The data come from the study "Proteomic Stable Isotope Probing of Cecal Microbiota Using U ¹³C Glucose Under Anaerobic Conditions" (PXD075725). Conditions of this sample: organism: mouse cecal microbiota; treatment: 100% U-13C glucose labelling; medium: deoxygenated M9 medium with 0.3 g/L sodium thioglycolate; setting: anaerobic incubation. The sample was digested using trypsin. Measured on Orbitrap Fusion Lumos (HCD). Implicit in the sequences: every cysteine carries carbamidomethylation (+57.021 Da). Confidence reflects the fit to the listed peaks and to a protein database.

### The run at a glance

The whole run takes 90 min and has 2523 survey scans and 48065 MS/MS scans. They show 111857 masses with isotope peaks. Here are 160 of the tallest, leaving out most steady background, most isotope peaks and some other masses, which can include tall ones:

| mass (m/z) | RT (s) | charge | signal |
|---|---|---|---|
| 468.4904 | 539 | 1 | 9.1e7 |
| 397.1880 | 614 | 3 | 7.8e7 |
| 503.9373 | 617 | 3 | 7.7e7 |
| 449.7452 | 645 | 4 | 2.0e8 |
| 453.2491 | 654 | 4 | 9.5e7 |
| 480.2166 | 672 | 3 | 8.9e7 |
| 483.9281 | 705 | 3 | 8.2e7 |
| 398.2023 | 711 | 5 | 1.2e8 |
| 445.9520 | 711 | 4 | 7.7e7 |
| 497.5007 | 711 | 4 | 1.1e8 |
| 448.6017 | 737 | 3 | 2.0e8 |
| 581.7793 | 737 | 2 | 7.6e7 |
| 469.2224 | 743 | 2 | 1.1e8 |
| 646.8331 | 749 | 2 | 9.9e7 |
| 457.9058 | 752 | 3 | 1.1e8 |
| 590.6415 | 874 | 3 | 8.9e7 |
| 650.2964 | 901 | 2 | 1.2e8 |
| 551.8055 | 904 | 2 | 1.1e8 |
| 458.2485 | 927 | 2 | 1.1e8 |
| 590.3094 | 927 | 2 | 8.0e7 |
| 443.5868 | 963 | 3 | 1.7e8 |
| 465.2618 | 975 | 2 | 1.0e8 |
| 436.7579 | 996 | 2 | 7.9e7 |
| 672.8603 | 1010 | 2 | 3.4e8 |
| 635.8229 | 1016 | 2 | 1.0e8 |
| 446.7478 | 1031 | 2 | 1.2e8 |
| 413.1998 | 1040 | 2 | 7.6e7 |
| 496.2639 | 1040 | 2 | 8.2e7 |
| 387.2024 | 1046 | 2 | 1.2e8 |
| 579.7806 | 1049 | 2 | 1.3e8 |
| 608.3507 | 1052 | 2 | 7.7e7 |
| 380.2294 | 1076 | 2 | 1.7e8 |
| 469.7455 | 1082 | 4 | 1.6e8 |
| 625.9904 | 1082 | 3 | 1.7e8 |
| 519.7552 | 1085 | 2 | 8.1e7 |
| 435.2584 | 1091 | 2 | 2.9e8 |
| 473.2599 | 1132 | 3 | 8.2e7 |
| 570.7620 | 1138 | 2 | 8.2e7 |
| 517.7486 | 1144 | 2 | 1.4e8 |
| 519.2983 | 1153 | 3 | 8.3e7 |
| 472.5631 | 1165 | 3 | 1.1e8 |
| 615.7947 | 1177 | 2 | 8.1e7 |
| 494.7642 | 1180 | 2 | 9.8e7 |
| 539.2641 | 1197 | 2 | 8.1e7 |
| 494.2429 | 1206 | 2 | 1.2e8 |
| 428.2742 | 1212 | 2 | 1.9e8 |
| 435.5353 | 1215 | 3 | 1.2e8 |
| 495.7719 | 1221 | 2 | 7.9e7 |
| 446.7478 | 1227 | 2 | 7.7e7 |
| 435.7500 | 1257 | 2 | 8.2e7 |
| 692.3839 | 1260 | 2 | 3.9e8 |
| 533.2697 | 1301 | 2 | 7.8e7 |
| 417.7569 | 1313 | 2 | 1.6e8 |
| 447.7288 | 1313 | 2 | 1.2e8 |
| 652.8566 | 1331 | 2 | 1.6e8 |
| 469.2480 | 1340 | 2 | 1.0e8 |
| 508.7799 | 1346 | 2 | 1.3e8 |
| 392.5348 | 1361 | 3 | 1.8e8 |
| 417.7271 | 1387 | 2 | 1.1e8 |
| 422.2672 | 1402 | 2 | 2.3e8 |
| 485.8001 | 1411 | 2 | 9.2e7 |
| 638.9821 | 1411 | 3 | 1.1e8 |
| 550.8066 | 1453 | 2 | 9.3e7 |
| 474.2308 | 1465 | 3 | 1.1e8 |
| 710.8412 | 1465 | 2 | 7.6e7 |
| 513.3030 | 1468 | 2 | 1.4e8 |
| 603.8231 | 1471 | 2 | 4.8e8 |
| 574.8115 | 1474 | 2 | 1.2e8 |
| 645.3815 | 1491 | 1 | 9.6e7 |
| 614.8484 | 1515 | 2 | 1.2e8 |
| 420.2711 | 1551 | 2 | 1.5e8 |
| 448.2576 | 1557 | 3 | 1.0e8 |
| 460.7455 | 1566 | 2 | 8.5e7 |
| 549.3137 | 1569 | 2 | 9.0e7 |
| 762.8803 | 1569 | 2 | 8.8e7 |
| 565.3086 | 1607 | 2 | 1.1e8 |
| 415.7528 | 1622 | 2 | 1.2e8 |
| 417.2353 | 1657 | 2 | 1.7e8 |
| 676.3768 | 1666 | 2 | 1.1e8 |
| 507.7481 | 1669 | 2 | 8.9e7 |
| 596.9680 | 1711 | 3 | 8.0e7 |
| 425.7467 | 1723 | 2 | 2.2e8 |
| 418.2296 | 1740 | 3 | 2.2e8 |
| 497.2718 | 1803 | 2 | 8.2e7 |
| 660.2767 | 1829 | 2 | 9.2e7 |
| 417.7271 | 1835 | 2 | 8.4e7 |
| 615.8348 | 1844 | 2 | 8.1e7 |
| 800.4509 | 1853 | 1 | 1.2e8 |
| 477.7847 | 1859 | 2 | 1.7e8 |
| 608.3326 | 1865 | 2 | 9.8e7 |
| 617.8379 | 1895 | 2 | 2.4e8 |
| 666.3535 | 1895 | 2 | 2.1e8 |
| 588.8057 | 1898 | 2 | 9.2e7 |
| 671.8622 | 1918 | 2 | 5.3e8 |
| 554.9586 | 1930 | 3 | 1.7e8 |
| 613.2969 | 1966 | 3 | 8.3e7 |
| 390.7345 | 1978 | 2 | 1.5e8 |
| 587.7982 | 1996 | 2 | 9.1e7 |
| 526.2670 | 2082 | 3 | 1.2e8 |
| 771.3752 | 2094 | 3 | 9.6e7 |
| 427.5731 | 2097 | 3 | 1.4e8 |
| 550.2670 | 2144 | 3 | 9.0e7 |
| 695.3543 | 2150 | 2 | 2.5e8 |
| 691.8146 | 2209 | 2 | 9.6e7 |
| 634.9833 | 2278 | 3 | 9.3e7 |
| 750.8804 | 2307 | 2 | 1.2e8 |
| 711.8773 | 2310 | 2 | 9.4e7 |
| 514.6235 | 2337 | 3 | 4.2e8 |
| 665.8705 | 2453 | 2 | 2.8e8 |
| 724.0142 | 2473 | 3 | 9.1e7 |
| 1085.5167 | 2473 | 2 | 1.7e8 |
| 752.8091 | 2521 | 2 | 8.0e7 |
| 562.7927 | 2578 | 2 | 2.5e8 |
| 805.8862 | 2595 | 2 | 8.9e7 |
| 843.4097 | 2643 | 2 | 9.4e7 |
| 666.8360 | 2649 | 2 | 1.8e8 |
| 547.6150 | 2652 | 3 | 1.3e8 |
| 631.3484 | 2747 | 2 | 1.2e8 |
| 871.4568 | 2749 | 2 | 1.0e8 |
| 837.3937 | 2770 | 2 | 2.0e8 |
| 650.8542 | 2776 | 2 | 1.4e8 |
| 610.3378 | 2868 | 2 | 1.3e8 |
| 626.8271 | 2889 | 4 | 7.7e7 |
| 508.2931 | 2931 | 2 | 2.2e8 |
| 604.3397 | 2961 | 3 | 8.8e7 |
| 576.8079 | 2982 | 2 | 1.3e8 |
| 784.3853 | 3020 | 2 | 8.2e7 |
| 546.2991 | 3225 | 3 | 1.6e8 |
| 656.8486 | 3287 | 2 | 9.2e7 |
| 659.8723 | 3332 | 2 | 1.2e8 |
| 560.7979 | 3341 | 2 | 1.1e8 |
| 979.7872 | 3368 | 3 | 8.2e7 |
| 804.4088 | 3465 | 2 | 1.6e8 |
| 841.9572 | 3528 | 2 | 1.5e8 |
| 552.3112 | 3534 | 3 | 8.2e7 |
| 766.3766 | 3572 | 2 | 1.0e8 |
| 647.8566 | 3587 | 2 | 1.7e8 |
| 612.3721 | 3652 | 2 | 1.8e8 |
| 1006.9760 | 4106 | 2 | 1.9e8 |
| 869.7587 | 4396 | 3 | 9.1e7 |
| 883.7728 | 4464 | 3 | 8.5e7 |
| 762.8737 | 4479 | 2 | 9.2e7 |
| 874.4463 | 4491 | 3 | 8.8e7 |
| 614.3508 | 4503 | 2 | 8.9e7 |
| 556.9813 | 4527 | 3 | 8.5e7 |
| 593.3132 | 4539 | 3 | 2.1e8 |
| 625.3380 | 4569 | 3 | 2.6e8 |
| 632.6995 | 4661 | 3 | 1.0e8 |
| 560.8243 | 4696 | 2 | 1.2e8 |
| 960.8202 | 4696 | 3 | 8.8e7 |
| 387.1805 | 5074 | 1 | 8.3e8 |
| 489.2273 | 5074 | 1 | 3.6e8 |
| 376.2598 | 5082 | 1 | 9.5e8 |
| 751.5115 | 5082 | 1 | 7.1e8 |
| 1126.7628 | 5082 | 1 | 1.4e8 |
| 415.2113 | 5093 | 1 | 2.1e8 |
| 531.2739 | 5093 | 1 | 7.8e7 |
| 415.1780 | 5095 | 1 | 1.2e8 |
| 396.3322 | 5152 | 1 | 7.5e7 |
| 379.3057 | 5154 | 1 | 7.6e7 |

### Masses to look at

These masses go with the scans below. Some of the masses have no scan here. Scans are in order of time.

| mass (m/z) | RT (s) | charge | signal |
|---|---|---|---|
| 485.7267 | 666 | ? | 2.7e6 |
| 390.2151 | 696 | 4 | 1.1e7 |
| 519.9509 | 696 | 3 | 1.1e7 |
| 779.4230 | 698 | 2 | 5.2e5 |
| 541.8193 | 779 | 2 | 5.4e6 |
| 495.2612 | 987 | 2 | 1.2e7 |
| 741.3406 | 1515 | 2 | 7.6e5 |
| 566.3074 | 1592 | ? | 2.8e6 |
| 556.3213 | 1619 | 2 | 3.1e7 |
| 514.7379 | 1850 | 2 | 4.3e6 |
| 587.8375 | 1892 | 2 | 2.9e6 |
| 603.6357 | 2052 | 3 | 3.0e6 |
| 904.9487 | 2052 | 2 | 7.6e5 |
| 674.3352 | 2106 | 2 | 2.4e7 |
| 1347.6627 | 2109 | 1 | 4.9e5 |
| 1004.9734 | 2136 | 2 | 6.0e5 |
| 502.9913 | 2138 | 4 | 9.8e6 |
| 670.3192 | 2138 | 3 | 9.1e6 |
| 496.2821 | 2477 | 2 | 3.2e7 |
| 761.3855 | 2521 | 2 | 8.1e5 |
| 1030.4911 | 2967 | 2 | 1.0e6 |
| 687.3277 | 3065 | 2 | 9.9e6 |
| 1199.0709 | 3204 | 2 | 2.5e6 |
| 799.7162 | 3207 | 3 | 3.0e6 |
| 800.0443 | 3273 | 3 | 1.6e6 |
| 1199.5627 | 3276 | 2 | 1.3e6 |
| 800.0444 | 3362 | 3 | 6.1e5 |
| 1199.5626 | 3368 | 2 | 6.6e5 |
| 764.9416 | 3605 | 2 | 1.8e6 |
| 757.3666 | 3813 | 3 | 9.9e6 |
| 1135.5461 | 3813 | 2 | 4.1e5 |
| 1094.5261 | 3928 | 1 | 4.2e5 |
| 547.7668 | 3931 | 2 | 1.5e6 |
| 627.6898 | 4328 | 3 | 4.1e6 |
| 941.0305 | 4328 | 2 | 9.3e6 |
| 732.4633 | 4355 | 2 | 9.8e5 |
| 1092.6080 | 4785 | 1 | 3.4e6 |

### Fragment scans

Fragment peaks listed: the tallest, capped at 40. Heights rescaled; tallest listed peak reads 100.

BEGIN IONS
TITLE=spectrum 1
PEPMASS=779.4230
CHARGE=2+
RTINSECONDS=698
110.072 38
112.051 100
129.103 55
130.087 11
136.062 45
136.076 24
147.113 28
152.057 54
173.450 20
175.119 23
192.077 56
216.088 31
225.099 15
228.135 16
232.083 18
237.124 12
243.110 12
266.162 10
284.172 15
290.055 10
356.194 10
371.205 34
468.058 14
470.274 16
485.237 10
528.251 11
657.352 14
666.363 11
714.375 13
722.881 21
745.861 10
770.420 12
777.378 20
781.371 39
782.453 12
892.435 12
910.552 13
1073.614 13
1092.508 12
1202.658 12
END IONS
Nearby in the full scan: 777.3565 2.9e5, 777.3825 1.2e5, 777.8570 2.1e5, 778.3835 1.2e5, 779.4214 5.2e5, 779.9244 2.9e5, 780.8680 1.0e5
Candidates, best first:
* INQEYKNVVVSHK (prob. 99%)
Assigned peaks:
  110.072 immonium H
  129.103 y1-H2O
  130.087 y1-NH3
  136.076 immonium Y
  147.113 y1
  228.135 b2
  266.162 y2-H2O
  284.172 y2
  356.194 b3
  371.205 y3
  470.274 y4
  485.237 b4
  657.352 y11-NH3(2+)
  714.375 y12-NH3(2+)
  722.881 y12(2+)
  770.420 prec-H2O(2+)
  782.453 y7
  910.552 y8
  1073.614 y9
  1202.658 y10

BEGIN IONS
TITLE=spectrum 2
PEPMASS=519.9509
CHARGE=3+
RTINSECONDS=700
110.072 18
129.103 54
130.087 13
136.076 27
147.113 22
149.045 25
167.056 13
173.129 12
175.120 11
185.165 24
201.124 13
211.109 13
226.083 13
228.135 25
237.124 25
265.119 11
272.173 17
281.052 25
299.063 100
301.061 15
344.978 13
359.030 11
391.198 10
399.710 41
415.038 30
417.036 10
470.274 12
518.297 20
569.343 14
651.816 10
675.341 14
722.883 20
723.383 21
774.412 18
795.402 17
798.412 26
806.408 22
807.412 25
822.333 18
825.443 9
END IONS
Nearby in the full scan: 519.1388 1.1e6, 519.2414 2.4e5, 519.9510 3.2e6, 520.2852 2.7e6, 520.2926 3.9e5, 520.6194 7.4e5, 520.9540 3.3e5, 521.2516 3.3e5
The same neutral mass as scan 1, at another charge and at about the same time. The peaks in common include that scan's b2, y1, y4 and y12(2+).
Candidates, best first:
* INQEYKNVVVSHK (prob. 90%)
Assigned peaks:
  110.072 immonium H
  129.103 y1-H2O
  130.087 y1-NH3
  136.076 immonium Y
  147.113 y1
  211.109 b2-NH3
  228.135 b2
  470.274 y4
  569.343 y5
  722.883 y12(2+)
  723.383 y12(2+) isotope

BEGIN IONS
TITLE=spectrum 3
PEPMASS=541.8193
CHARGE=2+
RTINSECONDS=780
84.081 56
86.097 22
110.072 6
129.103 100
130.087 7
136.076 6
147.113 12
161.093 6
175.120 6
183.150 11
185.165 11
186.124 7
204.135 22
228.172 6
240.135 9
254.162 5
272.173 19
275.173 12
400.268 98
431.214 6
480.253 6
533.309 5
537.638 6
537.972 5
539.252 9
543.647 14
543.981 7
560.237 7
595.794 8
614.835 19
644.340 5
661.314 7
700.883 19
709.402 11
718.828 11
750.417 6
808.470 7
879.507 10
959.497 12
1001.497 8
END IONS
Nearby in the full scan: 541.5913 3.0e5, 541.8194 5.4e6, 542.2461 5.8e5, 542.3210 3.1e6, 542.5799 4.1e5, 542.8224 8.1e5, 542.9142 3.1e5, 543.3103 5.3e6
Candidates, best first:
* RVPLENVAGK (prob. 90%)
Assigned peaks:
  84.081 immonium K-NH3
  86.097 immonium L/I
  129.103 y1-H2O
  130.087 y1-NH3
  147.113 y1
  186.124 y2-H2O
  204.135 y2
  275.173 y3
  533.309 prec-NH3(2+)
  709.402 b6
  808.470 b7
  879.507 b8

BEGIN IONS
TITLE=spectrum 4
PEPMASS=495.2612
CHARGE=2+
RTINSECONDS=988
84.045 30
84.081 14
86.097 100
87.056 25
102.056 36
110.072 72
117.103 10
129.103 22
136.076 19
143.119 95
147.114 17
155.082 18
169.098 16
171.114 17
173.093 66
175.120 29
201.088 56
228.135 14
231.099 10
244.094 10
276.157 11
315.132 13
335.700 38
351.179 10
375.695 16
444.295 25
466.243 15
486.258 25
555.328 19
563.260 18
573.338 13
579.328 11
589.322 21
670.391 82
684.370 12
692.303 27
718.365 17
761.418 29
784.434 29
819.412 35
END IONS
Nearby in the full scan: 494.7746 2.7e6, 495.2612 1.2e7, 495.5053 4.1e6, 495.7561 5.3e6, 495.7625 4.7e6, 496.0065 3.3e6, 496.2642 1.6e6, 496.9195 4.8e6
Candidates, best first:
* GLTEEAIEK (prob. 99%)
Assigned peaks:
  84.045 immonium E-H2O
  84.081 immonium K-NH3
  86.097 immonium L/I
  102.056 immonium E
  129.103 y1-H2O
  143.119 a2
  147.114 y1
  171.114 b2
  276.157 y2
  486.258 prec-H2O(2+)
  589.322 y5
  718.365 y6
  819.412 y7

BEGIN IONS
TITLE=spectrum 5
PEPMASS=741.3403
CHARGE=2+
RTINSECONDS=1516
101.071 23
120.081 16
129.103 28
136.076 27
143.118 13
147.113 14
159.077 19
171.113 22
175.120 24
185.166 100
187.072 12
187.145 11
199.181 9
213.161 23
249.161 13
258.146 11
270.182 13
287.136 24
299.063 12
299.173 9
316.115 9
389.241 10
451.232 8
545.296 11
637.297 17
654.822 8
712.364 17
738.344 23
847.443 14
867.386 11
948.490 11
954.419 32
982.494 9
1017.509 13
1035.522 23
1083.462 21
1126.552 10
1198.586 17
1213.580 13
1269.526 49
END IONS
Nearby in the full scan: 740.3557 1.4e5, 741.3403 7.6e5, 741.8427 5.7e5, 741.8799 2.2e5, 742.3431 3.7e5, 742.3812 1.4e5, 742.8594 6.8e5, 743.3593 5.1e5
Candidates, best first:
* VIGEESETGEFER (prob. 99%)
Assigned peaks:
  120.081 immonium F
  159.077 internal-TG
  175.120 y1
  185.166 a2
  187.072 internal-GE
  213.161 b2
  270.182 b3
  287.136 y2-NH3
  316.115 internal-GEE
  451.232 y3
  637.297 y5
  738.344 y6
  867.386 y7
  954.419 y8
  1083.462 y9
  1269.526 y11
Probable co-eluting peptide: VAVSGSGNVATYTTR (2+), giving b2 171.113, y6 712.364, y9 982.494, y11 1126.552, y12 1213.580

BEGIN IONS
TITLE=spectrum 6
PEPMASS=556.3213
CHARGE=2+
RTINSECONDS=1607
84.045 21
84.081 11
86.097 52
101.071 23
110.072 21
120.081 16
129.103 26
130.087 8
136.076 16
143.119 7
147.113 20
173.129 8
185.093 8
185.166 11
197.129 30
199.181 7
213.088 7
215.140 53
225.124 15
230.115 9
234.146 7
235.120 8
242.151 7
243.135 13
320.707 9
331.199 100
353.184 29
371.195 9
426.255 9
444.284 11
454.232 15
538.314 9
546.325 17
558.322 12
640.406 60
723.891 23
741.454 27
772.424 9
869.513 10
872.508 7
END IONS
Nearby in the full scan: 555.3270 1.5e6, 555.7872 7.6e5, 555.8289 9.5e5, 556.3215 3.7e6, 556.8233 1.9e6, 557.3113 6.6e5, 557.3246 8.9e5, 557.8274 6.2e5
Candidates, best first:
* ELQTPVIPSK (prob. 99%)
Assigned peaks:
  84.045 immonium E-H2O
  84.081 immonium K-NH3
  86.097 immonium L/I
  101.071 immonium Q
  129.103 y1-H2O
  130.087 y1-NH3
  147.113 y1
  185.093 internal-PS
  197.129 internal-PV
  215.140 a2
  225.124 b2-H2O
  230.115 internal-QT
  234.146 y2
  242.151 internal-LQ
  243.135 b2
  320.707 y6(2+)
  331.199 y3
  353.184 b3-H2O
  371.195 b3
  426.255 y8-H2O(2+)
  444.284 y4
  454.232 b4-H2O
  640.406 y6
  741.454 y7
  869.513 y8

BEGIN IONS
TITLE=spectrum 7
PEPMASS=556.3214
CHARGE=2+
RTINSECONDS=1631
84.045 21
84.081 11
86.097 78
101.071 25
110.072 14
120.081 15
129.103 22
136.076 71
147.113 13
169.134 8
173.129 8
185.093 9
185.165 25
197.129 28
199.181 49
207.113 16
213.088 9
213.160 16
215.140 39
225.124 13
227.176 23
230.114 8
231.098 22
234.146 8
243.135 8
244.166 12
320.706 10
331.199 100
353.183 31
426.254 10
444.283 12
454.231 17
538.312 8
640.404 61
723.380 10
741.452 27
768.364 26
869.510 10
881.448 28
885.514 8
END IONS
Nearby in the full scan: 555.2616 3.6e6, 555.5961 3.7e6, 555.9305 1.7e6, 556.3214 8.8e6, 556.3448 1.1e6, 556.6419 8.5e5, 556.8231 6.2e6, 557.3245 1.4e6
Same precursor as scan 6 and at about the same time. Shared peaks include that scan's y1, y2, y3, y4, y6, y6(2+), y7 and y8.
Candidates, best first:
* ELQTPVIPSK (prob. 99%)
Assigned peaks:
  84.045 immonium E-H2O
  84.081 immonium K-NH3
  86.097 immonium L/I
  101.071 immonium Q
  129.103 y1-H2O
  147.113 y1
  169.134 internal-PV-CO
  185.093 internal-PS
  185.165 internal-VI-CO
  197.129 internal-PV
  213.160 internal-VI
  215.140 a2
  225.124 b2-H2O
  230.114 internal-QT
  234.146 y2
  243.135 b2
  320.706 y6(2+)
  331.199 y3
  353.183 b3-H2O
  426.254 y8-H2O(2+)
  444.283 y4
  454.231 b4-H2O
  640.404 y6
  741.452 y7
  869.510 y8

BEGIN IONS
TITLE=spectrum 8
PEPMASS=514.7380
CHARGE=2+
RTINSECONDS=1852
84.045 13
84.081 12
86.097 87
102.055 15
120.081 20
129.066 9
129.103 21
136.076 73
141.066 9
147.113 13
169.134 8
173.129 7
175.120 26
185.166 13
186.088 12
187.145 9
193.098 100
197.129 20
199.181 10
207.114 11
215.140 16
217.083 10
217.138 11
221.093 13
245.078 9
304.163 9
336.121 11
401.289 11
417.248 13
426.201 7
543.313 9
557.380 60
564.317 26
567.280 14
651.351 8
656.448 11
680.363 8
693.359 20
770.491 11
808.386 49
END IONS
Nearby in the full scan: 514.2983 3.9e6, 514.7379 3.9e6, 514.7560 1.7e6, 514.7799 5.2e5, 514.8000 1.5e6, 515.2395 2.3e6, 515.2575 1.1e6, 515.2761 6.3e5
Candidates, best first:
* GYDEFIER (prob. 95%)
Assigned peaks:
  84.045 immonium E-H2O
  86.097 immonium L/I
  102.055 immonium E
  120.081 immonium F
  136.076 immonium Y
  175.120 y1
  193.098 a2
  217.083 internal-DE-CO
  221.093 b2
  245.078 internal-DE
  304.163 y2
  336.121 b3
  417.248 y3
  564.317 y4
  693.359 y5
  808.386 y6

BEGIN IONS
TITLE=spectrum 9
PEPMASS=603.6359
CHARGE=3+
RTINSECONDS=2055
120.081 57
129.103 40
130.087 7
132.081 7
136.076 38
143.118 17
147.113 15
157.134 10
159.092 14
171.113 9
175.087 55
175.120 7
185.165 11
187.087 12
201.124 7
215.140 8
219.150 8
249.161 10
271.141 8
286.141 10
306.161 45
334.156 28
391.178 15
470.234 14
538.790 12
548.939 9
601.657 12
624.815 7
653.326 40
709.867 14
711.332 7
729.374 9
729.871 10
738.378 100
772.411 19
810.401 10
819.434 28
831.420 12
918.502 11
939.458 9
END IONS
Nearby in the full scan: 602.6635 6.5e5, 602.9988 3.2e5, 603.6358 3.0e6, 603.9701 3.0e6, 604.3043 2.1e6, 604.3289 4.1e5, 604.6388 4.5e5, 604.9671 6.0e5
Candidates, best first:
* FWGLGGDGTVGANKNSTK (prob. 99%)
Assigned peaks:
  120.081 immonium F
  129.103 y1-H2O
  130.087 y1-NH3
  143.118 internal-GL-CO
  147.113 y1
  171.113 internal-GL
  201.124 internal-TV
  306.161 a2
  334.156 b2
  391.178 b3
  538.790 y11(2+)
  624.815 y13(2+)
  653.326 y14(2+)
  709.867 y15(2+)
  729.374 y16-H2O(2+)
  729.871 y16-NH3(2+)
  738.378 y16(2+)
  819.434 y8
  831.420 y17(2+)
  918.502 y9

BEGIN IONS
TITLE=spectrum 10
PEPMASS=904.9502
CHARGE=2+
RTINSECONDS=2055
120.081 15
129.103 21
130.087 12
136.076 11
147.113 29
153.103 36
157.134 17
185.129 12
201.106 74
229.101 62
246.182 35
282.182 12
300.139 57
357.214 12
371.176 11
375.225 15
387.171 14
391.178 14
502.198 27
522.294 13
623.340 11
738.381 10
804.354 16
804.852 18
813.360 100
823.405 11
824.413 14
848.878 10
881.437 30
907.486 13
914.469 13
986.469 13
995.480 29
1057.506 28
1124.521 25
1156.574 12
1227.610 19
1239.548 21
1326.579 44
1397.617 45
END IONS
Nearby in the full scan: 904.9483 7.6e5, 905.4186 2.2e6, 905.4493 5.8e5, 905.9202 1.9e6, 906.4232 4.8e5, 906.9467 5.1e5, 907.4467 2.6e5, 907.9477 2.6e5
Same neutral mass as scan 9, in a different charge state and at about the same time. Recurring here: that scan's b3, y1 and y16(2+).
Candidates, best first:
* FWGLGGDGTVGANKNSTK (prob. 60%)
Assigned peaks:
  120.081 immonium F
  129.103 y1-H2O
  130.087 y1-NH3
  147.113 y1
  391.178 b3
  738.381 y16(2+)
Probable co-eluting peptide: IAPMASDENGSNTFEVK (2+), giving b2 185.129, y2 246.182, b3 282.182, y3 375.225, y4 522.294, y5 623.340, y7 824.413, y8 881.437, y9 995.480, y10 1124.521, y11 1239.548, y12 1326.579, y13 1397.617

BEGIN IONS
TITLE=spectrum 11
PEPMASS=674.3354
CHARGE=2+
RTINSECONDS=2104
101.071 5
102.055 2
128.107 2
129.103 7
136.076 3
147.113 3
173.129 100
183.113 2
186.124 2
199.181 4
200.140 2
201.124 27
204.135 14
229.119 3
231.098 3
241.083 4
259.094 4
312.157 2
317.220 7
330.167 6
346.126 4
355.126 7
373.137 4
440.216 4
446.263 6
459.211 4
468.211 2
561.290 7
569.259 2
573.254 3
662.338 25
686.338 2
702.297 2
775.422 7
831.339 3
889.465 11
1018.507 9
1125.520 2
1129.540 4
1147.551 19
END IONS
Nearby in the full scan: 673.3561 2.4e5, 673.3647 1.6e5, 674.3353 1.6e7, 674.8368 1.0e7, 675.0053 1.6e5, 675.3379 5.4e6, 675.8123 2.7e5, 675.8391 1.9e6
Candidates, best first:
* TVEENITDEIGK (prob. 99%)
Assigned peaks:
  102.055 immonium E
  129.103 y1-H2O
  147.113 y1
  173.129 a2
  183.113 b2-H2O
  186.124 y2-H2O
  201.124 b2
  204.135 y2
  229.119 internal-VE
  231.098 internal-EE-CO
  241.083 internal-EE-H2O
  259.094 internal-EE
  312.157 b3-H2O
  317.220 y3
  330.167 b3
  346.126 internal-TDE
  355.126 internal-EEN-H2O
  373.137 internal-EEN
  446.263 y4
  459.211 b4
  561.290 y5
  573.254 b5
  662.338 y6
  686.338 b6
  775.422 y7
  889.465 y8
  1018.507 y9
  1129.540 y10-H2O
  1147.551 y10

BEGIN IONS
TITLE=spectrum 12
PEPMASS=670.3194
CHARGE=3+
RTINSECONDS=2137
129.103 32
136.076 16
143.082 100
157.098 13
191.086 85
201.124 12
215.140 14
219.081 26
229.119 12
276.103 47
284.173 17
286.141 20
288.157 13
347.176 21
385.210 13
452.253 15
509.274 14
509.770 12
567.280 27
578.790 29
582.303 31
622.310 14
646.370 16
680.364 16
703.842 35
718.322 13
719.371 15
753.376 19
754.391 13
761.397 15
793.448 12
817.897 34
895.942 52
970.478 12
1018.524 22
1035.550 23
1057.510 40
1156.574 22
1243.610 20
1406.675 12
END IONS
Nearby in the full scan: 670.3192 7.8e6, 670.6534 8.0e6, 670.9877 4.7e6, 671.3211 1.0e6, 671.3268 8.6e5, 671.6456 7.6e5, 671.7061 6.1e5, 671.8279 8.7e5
Candidates, best first:
* SMGVEVYSVSTDSHFVHK (prob. 99%)
Assigned peaks:
  129.103 y1-H2O
  136.076 immonium Y
  157.098 internal-GV
  191.086 a2
  201.124 internal-VE-CO
  219.081 b2
  229.119 internal-VE
  276.103 b3
  284.173 y2
  286.141 internal-GVE
  288.157 internal-VST
  385.210 internal-GVEV
  578.790 y10(2+)
  622.310 y11(2+)
  703.842 y12(2+)
  753.376 y13(2+)
  817.897 y14(2+)
  895.942 y16(2+)
  970.478 y8
  1057.510 y9
  1156.574 y10
  1243.610 y11
  1406.675 y12

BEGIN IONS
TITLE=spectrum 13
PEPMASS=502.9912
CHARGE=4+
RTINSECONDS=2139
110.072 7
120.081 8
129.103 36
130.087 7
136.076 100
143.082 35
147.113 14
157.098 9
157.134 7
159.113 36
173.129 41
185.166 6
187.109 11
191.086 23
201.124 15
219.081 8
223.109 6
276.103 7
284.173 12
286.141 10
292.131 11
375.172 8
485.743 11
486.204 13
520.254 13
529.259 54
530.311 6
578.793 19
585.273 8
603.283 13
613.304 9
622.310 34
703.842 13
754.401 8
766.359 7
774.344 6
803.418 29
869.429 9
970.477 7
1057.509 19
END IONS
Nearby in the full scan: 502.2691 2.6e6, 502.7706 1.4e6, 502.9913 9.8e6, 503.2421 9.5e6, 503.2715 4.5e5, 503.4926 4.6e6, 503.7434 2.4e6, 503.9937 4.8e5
Same neutral mass as scan 12, at another charge and at about the same time. The peaks in common include that scan's b2, b3, y2, y8, y9, y10(2+), y11(2+) and y12(2+).
Candidates, best first:
* SMGVEVYSVSTDSHFVHK (prob. 99%)
Assigned peaks:
  110.072 immonium H
  120.081 immonium F
  129.103 y1-H2O
  130.087 y1-NH3
  136.076 immonium Y
  147.113 y1
  157.098 internal-GV
  159.113 internal-SV-CO
  187.109 internal-SV
  191.086 a2
  219.081 b2
  276.103 b3
  284.173 y2
  286.141 internal-GVE
  375.172 b4
  485.743 y8(2+)
  486.204 b5-H2O
  520.254 y9-H2O(2+)
  529.259 y9(2+)
  530.311 y4
  578.793 y10(2+)
  585.273 b6-H2O
  603.283 b6
  613.304 y11-H2O(2+)
  622.310 y11(2+)
  703.842 y12(2+)
  754.401 y6
  869.429 y7
  970.477 y8
  1057.509 y9

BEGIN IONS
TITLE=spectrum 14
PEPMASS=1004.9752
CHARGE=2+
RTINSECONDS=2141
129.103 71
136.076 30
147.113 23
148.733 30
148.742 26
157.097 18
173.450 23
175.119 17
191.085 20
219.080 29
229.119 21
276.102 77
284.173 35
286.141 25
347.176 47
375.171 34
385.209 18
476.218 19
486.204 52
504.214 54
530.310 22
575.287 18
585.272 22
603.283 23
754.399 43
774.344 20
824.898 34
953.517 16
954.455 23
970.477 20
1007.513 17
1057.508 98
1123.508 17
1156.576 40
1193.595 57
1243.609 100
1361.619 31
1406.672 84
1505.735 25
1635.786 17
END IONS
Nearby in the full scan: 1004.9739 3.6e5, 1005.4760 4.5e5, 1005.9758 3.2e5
Same neutral mass as scan 13, at another charge and at about the same time. Shared peaks include that scan's b4, b6, y1, y2, y4, y6, y8 and y9.
Candidates, best first:
* SMGVEVYSVSTDSHFVHK (prob. 99%)
Assigned peaks:
  129.103 y1-H2O
  136.076 immonium Y
  147.113 y1
  157.097 internal-GV
  191.085 a2
  219.080 b2
  229.119 internal-VE
  276.102 b3
  284.173 y2
  286.141 internal-GVE
  347.176 a4
  375.171 b4
  385.209 internal-GVEV
  476.218 a5
  486.204 b5-H2O
  504.214 b5
  530.310 y4
  575.287 a6
  585.272 b6-H2O
  603.283 b6
  754.399 y6
  970.477 y8
  1057.508 y9
  1156.576 y10
  1243.609 y11
  1406.672 y12
  1505.735 y13

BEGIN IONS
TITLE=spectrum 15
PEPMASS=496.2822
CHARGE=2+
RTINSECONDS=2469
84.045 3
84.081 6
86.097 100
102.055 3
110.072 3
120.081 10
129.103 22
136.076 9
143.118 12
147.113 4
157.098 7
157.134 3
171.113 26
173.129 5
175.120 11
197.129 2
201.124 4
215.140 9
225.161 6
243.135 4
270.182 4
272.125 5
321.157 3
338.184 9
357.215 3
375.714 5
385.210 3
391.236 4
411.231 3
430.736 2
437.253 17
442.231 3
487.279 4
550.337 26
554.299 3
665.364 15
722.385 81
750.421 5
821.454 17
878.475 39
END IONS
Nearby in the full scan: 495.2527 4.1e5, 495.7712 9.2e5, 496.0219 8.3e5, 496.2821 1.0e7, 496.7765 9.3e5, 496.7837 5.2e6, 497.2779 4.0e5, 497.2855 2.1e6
Candidates, best first:
* LGVGDIVYR (prob. 99%)
Assigned peaks:
  86.097 immonium L/I
  129.103 internal-GV-CO
  136.076 immonium Y
  143.118 a2
  157.098 internal-GV
  171.113 b2
  175.120 y1
  270.182 b3
  272.125 internal-VGD
  321.157 y2-NH3
  338.184 y2
  385.210 internal-VGDI
  411.231 y7(2+)
  430.736 y8-H2O(2+)
  437.253 y3
  442.231 b5
  487.279 prec-H2O(2+)
  550.337 y4
  665.364 y5
  722.385 y6
  821.454 y7
  878.475 y8

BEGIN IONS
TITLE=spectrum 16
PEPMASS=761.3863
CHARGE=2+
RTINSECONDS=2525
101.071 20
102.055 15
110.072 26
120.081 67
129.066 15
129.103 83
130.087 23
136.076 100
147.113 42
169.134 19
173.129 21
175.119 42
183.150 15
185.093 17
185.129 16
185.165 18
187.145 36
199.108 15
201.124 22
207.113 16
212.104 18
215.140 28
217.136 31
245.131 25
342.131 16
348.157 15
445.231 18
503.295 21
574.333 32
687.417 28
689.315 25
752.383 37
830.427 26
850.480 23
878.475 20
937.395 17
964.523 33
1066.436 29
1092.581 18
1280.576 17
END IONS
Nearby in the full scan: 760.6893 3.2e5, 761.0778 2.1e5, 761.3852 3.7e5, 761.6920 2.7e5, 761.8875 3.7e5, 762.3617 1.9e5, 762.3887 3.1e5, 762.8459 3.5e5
Candidates, best first: unidentified

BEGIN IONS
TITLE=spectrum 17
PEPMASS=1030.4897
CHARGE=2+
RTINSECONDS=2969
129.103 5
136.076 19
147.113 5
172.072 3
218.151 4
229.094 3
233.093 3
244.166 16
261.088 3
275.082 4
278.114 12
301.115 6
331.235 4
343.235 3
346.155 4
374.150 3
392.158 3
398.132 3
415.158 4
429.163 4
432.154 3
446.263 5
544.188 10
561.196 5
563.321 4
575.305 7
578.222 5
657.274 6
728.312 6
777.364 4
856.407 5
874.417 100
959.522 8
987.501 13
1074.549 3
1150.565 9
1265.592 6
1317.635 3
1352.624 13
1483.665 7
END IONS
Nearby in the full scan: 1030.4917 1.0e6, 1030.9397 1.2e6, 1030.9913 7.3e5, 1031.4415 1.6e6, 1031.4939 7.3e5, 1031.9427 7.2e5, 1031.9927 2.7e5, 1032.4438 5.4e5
Candidates, best first:
* GCGVQLQNEDPDALGYVPK (prob. 99%)
Assigned peaks:
  129.103 y1-H2O
  136.076 immonium Y
  147.113 y1
  244.166 y2
  275.082 b3
  343.235 y3
  346.155 a4
  374.150 b4
  563.321 y5
  959.522 y9
  1074.549 y10
  1317.635 y12

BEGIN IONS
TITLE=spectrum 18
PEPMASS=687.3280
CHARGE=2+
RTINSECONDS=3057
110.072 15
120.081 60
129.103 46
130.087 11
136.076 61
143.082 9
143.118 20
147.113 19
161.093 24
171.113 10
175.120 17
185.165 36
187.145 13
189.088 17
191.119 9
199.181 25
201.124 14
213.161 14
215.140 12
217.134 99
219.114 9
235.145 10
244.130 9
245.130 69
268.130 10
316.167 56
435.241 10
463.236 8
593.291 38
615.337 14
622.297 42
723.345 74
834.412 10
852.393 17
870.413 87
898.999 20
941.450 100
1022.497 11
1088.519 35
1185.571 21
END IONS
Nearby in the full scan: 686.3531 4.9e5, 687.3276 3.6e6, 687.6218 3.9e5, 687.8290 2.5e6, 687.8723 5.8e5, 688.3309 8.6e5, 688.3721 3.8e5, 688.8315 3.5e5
Candidates, best first:
* TSPFAFTGNRFE (prob. 99%)
Assigned peaks:
  120.081 immonium F
  161.093 a2
  189.088 b2
  191.119 internal-FA-CO
  217.134 internal-PF-CO
  219.114 internal-FA
  245.130 internal-PF
  268.130 b3-H2O
  316.167 internal-PFA
  463.236 internal-PFAF
  593.291 y10(2+)
  622.297 y5
  723.345 y6
  870.413 y7
  941.450 y8
  1088.519 y9
  1185.571 y10

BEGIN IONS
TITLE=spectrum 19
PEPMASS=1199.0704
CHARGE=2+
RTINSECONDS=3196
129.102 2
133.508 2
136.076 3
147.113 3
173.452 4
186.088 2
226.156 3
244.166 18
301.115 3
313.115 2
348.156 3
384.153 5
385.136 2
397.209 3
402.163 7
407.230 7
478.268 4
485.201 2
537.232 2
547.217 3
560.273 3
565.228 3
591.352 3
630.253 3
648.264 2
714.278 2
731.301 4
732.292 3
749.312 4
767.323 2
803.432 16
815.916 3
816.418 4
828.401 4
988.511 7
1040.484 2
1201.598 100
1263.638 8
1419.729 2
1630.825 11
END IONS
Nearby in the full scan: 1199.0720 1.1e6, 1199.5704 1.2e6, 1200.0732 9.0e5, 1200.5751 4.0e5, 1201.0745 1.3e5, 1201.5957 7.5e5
Candidates, best first:
* ANDTYTTPNGVFQGQPDIAYPK (prob. 99%)
Assigned peaks:
  129.102 y1-H2O
  136.076 immonium Y
  147.113 y1
  186.088 b2
  226.156 y2-H2O
  244.166 y2
  301.115 b3
  384.153 b4-H2O
  385.136 b4-NH3
  397.209 internal-PDIA
  402.163 b4
  407.230 y3
  478.268 y4
  537.232 a5
  547.217 b5-H2O
  560.273 internal-PDIAY
  565.228 b5
  591.352 y5
  648.264 b6-H2O
  749.312 b7-H2O
  767.323 b7
  803.432 y7
  815.916 y15(2+)
  816.418 y15(2+) isotope
  988.511 y9
  1263.638 y11
  1419.729 y13
  1630.825 y15

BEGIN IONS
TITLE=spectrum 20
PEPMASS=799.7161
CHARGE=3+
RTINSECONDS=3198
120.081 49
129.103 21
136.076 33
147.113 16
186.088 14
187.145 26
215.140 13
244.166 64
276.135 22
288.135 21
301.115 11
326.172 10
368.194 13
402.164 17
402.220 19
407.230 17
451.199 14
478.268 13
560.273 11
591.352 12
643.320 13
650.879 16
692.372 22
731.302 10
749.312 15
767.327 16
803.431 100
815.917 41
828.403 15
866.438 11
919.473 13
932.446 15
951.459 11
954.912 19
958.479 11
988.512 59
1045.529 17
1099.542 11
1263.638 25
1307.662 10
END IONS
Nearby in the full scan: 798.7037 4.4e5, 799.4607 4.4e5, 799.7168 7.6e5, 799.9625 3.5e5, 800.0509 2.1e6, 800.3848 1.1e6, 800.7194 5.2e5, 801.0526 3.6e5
The same neutral mass as scan 19, at another charge and at about the same time. Recurring here: scan 19's y2, y3, y4, y5, y7, y9, y11 and y15(2+).
Candidates, best first:
* ANDTYTTPNGVFQGQPDIAYPK (prob. 99%)
Assigned peaks:
  120.081 immonium F
  129.103 y1-H2O
  136.076 immonium Y
  147.113 y1
  186.088 b2
  244.166 y2
  276.135 internal-FQ
  301.115 b3
  326.172 internal-PDI
  368.194 internal-PNGV
  402.164 b4
  402.220 y7(2+)
  407.230 y3
  478.268 y4
  560.273 internal-PDIAY
  591.352 y5
  643.320 internal-PNGVFQ
  749.312 b7-H2O
  767.327 b7
  803.431 y7
  815.917 y15(2+)
  866.438 y16(2+)
  988.512 y9
  1099.542 y10-NH3
  1263.638 y11

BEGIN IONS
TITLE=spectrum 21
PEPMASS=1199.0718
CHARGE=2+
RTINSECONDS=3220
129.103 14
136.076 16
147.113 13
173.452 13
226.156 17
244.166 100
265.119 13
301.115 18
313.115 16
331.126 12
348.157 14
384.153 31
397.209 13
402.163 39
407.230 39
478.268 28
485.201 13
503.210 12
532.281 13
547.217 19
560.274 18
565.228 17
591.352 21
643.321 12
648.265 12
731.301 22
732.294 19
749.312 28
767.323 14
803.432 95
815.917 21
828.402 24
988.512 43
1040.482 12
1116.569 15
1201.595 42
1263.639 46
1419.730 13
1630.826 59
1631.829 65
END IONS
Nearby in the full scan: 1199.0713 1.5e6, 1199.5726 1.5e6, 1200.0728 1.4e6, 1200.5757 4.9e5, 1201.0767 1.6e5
The same neutral mass as scan 20, at another charge and at about the same time. Shared peaks include scan 20's y2, y3, y4, y5, y7, y9, y11 and y15(2+).
Candidates, best first:
* ANDTYTTPNGVFQGQPDIAYPK (prob. 99%)
Assigned peaks:
  129.103 y1-H2O
  136.076 immonium Y
  147.113 y1
  226.156 y2-H2O
  244.166 y2
  265.119 internal-TY
  301.115 b3
  313.115 internal-NDT-H2O
  331.126 internal-NDT
  384.153 b4-H2O
  397.209 internal-PDIA
  402.163 b4
  407.230 y3
  478.268 y4
  547.217 b5-H2O
  560.274 internal-PDIAY
  565.228 b5
  591.352 y5
  643.321 internal-PNGVFQ
  648.265 b6-H2O
  749.312 b7-H2O
  767.323 b7
  803.432 y7
  815.917 y15(2+)
  988.512 y9
  1116.569 y10
  1263.639 y11
  1419.730 y13
  1630.826 y15
  1631.829 y15 isotope

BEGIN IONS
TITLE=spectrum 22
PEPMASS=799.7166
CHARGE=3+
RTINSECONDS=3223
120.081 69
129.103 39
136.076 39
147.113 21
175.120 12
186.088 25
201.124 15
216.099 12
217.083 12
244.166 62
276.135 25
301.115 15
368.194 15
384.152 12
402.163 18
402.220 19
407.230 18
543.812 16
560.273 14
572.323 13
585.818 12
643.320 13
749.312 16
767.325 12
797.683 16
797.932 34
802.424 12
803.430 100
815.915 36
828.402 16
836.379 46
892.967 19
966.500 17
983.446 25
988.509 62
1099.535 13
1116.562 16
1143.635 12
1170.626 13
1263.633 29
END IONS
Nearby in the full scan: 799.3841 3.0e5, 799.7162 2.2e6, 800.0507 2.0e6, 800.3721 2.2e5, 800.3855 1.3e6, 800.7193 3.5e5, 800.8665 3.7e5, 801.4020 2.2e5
The same neutral mass as scan 21, in a different charge state and at about the same time. Shared peaks include scan 21's y1, y2, y3, y7, y9, y10, y11 and y15(2+).
Candidates, best first:
* ANDTYTTPNGVFQGQPDIAYPK (prob. 99%)
Assigned peaks:
  120.081 immonium F
  129.103 y1-H2O
  136.076 immonium Y
  147.113 y1
  186.088 b2
  217.083 internal-DT
  244.166 y2
  276.135 internal-FQ
  301.115 b3
  368.194 internal-PNGV
  384.152 b4-H2O
  402.163 b4
  402.220 y7(2+)
  407.230 y3
  560.273 internal-PDIAY
  643.320 internal-PNGVFQ
  749.312 b7-H2O
  767.325 b7
  803.430 y7
  815.915 y15(2+)
  988.509 y9
  1099.535 y10-NH3
  1116.562 y10
  1263.633 y11

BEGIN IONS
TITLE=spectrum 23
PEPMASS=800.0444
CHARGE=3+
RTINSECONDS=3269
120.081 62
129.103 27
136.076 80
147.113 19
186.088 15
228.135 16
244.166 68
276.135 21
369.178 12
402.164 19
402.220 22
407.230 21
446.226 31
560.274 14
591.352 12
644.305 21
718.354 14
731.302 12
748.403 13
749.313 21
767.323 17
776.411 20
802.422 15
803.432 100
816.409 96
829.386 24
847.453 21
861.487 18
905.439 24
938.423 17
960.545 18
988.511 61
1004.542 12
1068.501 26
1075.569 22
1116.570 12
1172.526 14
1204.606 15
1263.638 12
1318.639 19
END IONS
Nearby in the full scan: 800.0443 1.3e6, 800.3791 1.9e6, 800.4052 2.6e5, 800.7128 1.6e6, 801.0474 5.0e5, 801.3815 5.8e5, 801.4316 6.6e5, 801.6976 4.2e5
Compared with scan 21, this peptide measures about 0.98 Da heavier. Recurring here: that scan's y1, y2, y3, y5, y7, y9, y10 and y11. Shifted by that mass, divided by the ion's charge: that scan's y15(2+) to 816.409.
Candidates, best first:
* ANDTYTTPN[Deamidated]GVFQGQPDIAYPK (prob. 95%)
Assigned peaks:
  120.081 immonium F
  129.103 y1-H2O
  136.076 immonium Y
  147.113 y1
  186.088 b2
  244.166 y2
  276.135 internal-FQ
  369.178 internal-PN[Deamidated]GV
  402.164 b4
  402.220 y7(2+)
  407.230 y3
  560.274 internal-PDIAY
  591.352 y5
  644.305 internal-PN[Deamidated]GVFQ
  749.313 b7-H2O
  767.323 b7
  803.432 y7
  816.409 y15(2+)
  988.511 y9
  1116.570 y10
  1263.638 y11

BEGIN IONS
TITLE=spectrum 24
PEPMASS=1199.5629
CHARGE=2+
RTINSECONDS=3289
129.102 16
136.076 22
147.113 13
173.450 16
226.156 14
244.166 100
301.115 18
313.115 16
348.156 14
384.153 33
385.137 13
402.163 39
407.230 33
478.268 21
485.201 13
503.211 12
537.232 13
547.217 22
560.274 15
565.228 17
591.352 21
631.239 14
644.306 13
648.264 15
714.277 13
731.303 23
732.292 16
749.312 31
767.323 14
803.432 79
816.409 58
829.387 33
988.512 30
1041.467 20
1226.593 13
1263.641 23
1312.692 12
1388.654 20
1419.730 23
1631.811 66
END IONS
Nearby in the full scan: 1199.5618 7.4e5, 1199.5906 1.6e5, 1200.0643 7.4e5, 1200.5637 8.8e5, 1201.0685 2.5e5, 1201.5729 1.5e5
Same neutral mass as scan 23, at another charge and at about the same time. The peaks in common include that scan's y1, y2, y3, y5, y7, y9, y11 and y15(2+).
Candidates, best first:
* ANDTYTTPN[Deamidated]GVFQGQPDIAYPK (prob. 98%)
Assigned peaks:
  129.102 y1-H2O
  136.076 immonium Y
  147.113 y1
  226.156 y2-H2O
  244.166 y2
  301.115 b3
  384.153 b4-H2O
  385.137 b4-NH3
  402.163 b4
  407.230 y3
  478.268 y4
  537.232 a5
  547.217 b5-H2O
  560.274 internal-PDIAY
  565.228 b5
  591.352 y5
  644.306 internal-PN[Deamidated]GVFQ
  648.264 b6-H2O
  749.312 b7-H2O
  767.323 b7
  803.432 y7
  816.409 y15(2+)
  988.512 y9
  1263.641 y11
  1419.730 y13
  1631.811 y15

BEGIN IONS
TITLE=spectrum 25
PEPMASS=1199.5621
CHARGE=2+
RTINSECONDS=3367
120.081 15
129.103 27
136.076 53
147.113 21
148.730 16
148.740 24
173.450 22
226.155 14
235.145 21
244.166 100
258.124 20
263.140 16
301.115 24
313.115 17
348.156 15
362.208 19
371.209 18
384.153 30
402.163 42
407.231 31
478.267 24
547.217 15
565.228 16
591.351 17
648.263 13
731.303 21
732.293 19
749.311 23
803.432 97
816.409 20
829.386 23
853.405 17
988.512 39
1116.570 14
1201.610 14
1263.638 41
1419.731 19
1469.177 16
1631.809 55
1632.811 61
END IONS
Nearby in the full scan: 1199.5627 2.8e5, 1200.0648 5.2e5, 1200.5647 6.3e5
The same precursor as scan 24. The peaks in common include that scan's y4, y5, y7, y9, y11, y13, y15 and y15(2+).
Candidates, best first:
* ANDTYTTPN[Deamidated]GVFQGQPDIAYPK (prob. 98%)
Assigned peaks:
  120.081 immonium F
  129.103 y1-H2O
  136.076 immonium Y
  147.113 y1
  226.155 y2-H2O
  244.166 y2
  301.115 b3
  384.153 b4-H2O
  402.163 b4
  407.231 y3
  478.267 y4
  547.217 b5-H2O
  565.228 b5
  591.351 y5
  648.263 b6-H2O
  749.311 b7-H2O
  803.432 y7
  816.409 y15(2+)
  988.512 y9
  1116.570 y10
  1263.638 y11
  1419.731 y13
  1631.809 y15
  1632.811 y15 isotope

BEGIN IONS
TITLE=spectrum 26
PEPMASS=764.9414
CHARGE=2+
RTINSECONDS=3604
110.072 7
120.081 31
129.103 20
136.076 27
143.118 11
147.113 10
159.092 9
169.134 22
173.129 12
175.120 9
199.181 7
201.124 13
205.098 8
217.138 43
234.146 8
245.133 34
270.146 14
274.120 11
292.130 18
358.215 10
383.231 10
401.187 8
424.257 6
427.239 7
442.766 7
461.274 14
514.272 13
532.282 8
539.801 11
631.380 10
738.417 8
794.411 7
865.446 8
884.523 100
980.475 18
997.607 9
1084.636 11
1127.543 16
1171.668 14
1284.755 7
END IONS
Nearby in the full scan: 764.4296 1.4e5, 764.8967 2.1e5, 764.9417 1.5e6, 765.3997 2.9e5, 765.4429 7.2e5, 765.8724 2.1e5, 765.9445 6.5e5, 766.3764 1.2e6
Candidates, best first:
* IMLSSLPGVAVSQVK (prob. 99%)
Assigned peaks:
  129.103 y1-H2O
  147.113 y1
  173.129 internal-LS-CO
  201.124 internal-LS
  217.138 a2
  245.133 b2
  358.215 b3
  424.257 internal-PGVAV
  427.239 b4-H2O
  442.766 y9(2+)
  461.274 y4
  514.272 b5-H2O
  532.282 b5
  631.380 y6
  884.523 y9
  997.607 y10
  1084.636 y11
  1171.668 y12
  1284.755 y13

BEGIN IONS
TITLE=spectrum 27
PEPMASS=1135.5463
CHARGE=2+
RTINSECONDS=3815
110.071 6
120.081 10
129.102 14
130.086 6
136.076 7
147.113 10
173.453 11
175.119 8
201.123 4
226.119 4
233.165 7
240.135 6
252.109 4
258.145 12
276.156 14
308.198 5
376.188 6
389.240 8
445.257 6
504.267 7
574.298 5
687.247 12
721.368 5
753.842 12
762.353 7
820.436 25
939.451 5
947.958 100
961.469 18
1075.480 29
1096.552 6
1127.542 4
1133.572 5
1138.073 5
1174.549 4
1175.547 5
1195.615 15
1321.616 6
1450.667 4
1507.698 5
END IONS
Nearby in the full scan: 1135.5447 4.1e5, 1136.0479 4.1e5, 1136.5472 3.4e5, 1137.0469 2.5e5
Candidates, best first:
* FLDPPLHEFVPTDEEDIEK (prob. 99%)
Assigned peaks:
  110.071 immonium H
  120.081 immonium F
  129.102 y1-H2O
  130.086 y1-NH3
  147.113 y1
  233.165 a2
  258.145 y2-H2O
  276.156 y2
  308.198 internal-PPL
  376.188 b3
  389.240 y3
  445.257 internal-PPLH
  504.267 y4
  574.298 internal-PPLHE
  687.247 internal-PTDEED
  721.368 internal-PPLHEF
  762.353 y6
  820.436 b7
  939.451 y16-NH3(2+)
  947.958 y16(2+)
  1075.480 y9
  1096.552 b9
  1174.549 y10
  1175.547 y10 isotope
  1195.615 b10
  1321.616 y11
  1450.667 y12

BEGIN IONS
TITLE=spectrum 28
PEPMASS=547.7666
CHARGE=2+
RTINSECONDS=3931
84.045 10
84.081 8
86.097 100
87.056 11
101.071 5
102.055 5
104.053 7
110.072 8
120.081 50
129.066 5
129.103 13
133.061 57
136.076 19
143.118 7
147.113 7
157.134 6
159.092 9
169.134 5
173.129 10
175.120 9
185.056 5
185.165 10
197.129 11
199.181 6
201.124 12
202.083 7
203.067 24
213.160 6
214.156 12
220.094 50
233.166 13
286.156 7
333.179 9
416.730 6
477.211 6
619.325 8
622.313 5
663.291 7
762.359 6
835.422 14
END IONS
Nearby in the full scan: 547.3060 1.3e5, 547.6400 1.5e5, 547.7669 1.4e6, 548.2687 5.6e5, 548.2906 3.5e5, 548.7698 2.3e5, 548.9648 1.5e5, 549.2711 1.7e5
Candidates, best first:
* SGFGQWVLSN (prob. 99%)
Assigned peaks:
  84.045 immonium Q-NH3
  86.097 immonium L/I
  87.056 immonium N
  101.071 immonium Q
  120.081 immonium F
  133.061 y1
  159.092 immonium W
  173.129 internal-LS-CO
  185.165 internal-VL-CO
  201.124 internal-LS
  202.083 y2-H2O
  203.067 y2-NH3
  213.160 internal-VL
  220.094 y2
  286.156 internal-WV
  333.179 y3
  477.211 b5
  663.291 b6
  762.359 b7

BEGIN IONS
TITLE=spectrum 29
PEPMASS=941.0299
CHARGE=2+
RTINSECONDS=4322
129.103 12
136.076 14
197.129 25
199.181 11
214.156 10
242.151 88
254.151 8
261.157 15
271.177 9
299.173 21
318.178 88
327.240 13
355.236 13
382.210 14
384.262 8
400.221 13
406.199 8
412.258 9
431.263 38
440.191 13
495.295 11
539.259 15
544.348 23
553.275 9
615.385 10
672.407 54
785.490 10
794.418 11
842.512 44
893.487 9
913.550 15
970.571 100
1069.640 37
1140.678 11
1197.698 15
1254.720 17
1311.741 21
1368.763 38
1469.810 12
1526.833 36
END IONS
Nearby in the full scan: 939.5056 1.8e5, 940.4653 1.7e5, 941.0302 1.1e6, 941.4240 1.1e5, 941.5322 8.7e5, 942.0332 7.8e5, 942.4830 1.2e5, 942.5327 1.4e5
Candidates, best first:
* GALIGTGGGGAVGAGIGALIGGGK (prob. 99%)
Assigned peaks:
  129.103 y1-H2O
  214.156 a3
  242.151 b3
  261.157 y3
  299.173 internal-AVGA
  318.178 y4
  327.240 a4
  355.236 b4
  384.262 a5
  412.258 b5
  431.263 y5
  495.295 b6-H2O
  544.348 y6
  615.385 y7
  672.407 y8
  785.490 y9
  794.418 b11-H2O
  842.512 y10
  893.487 b12-H2O
  913.550 y11
  970.571 y12
  1069.640 y13
  1140.678 y14
  1197.698 y15
  1254.720 y16
  1311.741 y17
  1368.763 y18
  1469.810 y19
  1526.833 y20

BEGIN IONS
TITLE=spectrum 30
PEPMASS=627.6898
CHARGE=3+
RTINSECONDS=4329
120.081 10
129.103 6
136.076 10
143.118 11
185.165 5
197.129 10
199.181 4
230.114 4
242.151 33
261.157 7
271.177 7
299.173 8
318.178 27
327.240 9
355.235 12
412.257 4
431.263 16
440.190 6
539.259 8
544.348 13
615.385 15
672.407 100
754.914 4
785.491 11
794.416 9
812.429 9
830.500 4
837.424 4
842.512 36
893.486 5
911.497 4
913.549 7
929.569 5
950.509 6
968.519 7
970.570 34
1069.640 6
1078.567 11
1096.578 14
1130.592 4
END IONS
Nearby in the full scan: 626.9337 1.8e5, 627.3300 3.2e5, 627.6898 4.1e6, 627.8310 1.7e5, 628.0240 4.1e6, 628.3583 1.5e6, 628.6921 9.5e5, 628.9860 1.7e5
Same neutral mass as scan 29, at another charge and at about the same time. The peaks in common include that scan's y6, y7, y8, y9, y10, y11, y12 and y13.
Candidates, best first:
* GALIGTGGGGAVGAGIGALIGGGK (prob. 99%)
Assigned peaks:
  129.103 y1-H2O
  242.151 b3
  261.157 y3
  299.173 internal-AVGA
  318.178 y4
  327.240 a4
  355.235 b4
  412.257 b5
  431.263 y5
  544.348 y6
  615.385 y7
  672.407 y8
  754.914 y20-H2O(2+)
  785.491 y9
  794.416 b11-H2O
  812.429 b11
  842.512 y10
  893.486 b12-H2O
  911.497 b12
  913.549 y11
  950.509 b13-H2O
  968.519 b13
  970.570 y12
  1069.640 y13
  1078.567 b15-H2O
  1096.578 b15

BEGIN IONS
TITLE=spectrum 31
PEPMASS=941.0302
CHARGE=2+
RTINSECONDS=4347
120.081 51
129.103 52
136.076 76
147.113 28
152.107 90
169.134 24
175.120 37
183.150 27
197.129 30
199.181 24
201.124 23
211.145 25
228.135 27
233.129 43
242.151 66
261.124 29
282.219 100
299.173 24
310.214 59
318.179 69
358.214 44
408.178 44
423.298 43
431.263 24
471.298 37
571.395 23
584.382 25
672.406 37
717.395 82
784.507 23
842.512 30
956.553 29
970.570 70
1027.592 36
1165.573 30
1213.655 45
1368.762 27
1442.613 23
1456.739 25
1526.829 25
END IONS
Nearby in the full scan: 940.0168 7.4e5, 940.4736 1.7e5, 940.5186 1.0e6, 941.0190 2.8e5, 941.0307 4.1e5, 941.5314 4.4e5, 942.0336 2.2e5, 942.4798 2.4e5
The same precursor as scan 29 and at about the same time. Recurring here: that scan's b3, y4, y5, y8, y10, y12, y18 and y20.
Candidates, best first:
* GALIGTGGGGAVGAGIGALIGGGK (prob. 90%)
Assigned peaks:
  129.103 y1-H2O
  147.113 y1
  228.135 internal-GAV
  242.151 b3
  299.173 internal-AVGA
  318.179 y4
  431.263 y5
  672.406 y8
  842.512 y10
  970.570 y12
  1368.762 y18
  1526.829 y20

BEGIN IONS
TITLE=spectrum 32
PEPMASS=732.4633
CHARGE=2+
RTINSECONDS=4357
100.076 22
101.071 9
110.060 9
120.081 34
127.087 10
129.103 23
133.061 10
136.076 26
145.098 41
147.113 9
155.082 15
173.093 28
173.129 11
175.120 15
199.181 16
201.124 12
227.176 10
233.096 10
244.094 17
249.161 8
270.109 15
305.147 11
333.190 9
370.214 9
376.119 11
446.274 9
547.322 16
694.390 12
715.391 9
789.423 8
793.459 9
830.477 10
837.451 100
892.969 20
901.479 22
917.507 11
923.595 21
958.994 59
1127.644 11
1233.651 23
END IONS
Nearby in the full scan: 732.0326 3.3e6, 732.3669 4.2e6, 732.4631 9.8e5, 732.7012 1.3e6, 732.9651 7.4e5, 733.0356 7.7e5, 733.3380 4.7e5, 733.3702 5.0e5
Candidates, best first:
* TVLAGVPTALPALIK (prob. 60%)
Assigned peaks:
  129.103 y1-H2O
  147.113 y1
  173.129 a2
  201.124 b2
  923.595 y9

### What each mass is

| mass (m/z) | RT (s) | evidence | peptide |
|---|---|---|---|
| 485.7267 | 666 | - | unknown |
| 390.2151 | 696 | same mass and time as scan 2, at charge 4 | INQEYKNVVVSHK |
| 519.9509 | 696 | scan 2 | INQEYKNVVVSHK |
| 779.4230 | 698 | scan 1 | INQEYKNVVVSHK |
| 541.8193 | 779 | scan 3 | RVPLENVAGK |
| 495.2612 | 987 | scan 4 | GLTEEAIEK |
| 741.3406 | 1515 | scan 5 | VIGEESETGEFER |
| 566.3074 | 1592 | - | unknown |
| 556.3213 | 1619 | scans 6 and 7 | ELQTPVIPSK |
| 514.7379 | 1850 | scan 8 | GYDEFIER |
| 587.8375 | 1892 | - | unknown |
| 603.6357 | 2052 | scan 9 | FWGLGGDGTVGANKNSTK |
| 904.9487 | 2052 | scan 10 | FWGLGGDGTVGANKNSTK (uncertain) |
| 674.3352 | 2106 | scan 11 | TVEENITDEIGK |
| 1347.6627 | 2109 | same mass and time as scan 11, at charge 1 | TVEENITDEIGK |
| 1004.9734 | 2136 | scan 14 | SMGVEVYSVSTDSHFVHK |
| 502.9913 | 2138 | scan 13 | SMGVEVYSVSTDSHFVHK |
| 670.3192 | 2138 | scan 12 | SMGVEVYSVSTDSHFVHK |
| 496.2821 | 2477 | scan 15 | LGVGDIVYR |
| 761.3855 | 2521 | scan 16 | unknown |
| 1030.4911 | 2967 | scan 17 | GCGVQLQNEDPDALGYVPK |
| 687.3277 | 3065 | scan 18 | TSPFAFTGNRFE |
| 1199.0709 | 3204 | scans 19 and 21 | ANDTYTTPNGVFQGQPDIAYPK |
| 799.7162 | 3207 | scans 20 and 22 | ANDTYTTPNGVFQGQPDIAYPK |
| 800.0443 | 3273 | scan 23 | ANDTYTTPN[Deamidated]GVFQGQPDIAYPK |
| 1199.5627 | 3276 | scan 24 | ANDTYTTPN[Deamidated]GVFQGQPDIAYPK |
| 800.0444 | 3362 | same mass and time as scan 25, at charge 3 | ANDTYTTPN[Deamidated]GVFQGQPDIAYPK |
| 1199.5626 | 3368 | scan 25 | ANDTYTTPN[Deamidated]GVFQGQPDIAYPK |
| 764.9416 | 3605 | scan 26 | IMLSSLPGVAVSQVK |
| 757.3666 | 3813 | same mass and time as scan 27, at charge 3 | FLDPPLHEFVPTDEEDIEK |
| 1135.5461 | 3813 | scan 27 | FLDPPLHEFVPTDEEDIEK |
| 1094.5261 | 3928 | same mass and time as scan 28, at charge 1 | SGFGQWVLSN |
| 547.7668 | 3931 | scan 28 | SGFGQWVLSN |
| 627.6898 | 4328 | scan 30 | GALIGTGGGGAVGAGIGALIGGGK |
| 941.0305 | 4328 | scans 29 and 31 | GALIGTGGGGAVGAGIGALIGGGK |
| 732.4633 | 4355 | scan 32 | TVLAGVPTALPALIK (uncertain) |
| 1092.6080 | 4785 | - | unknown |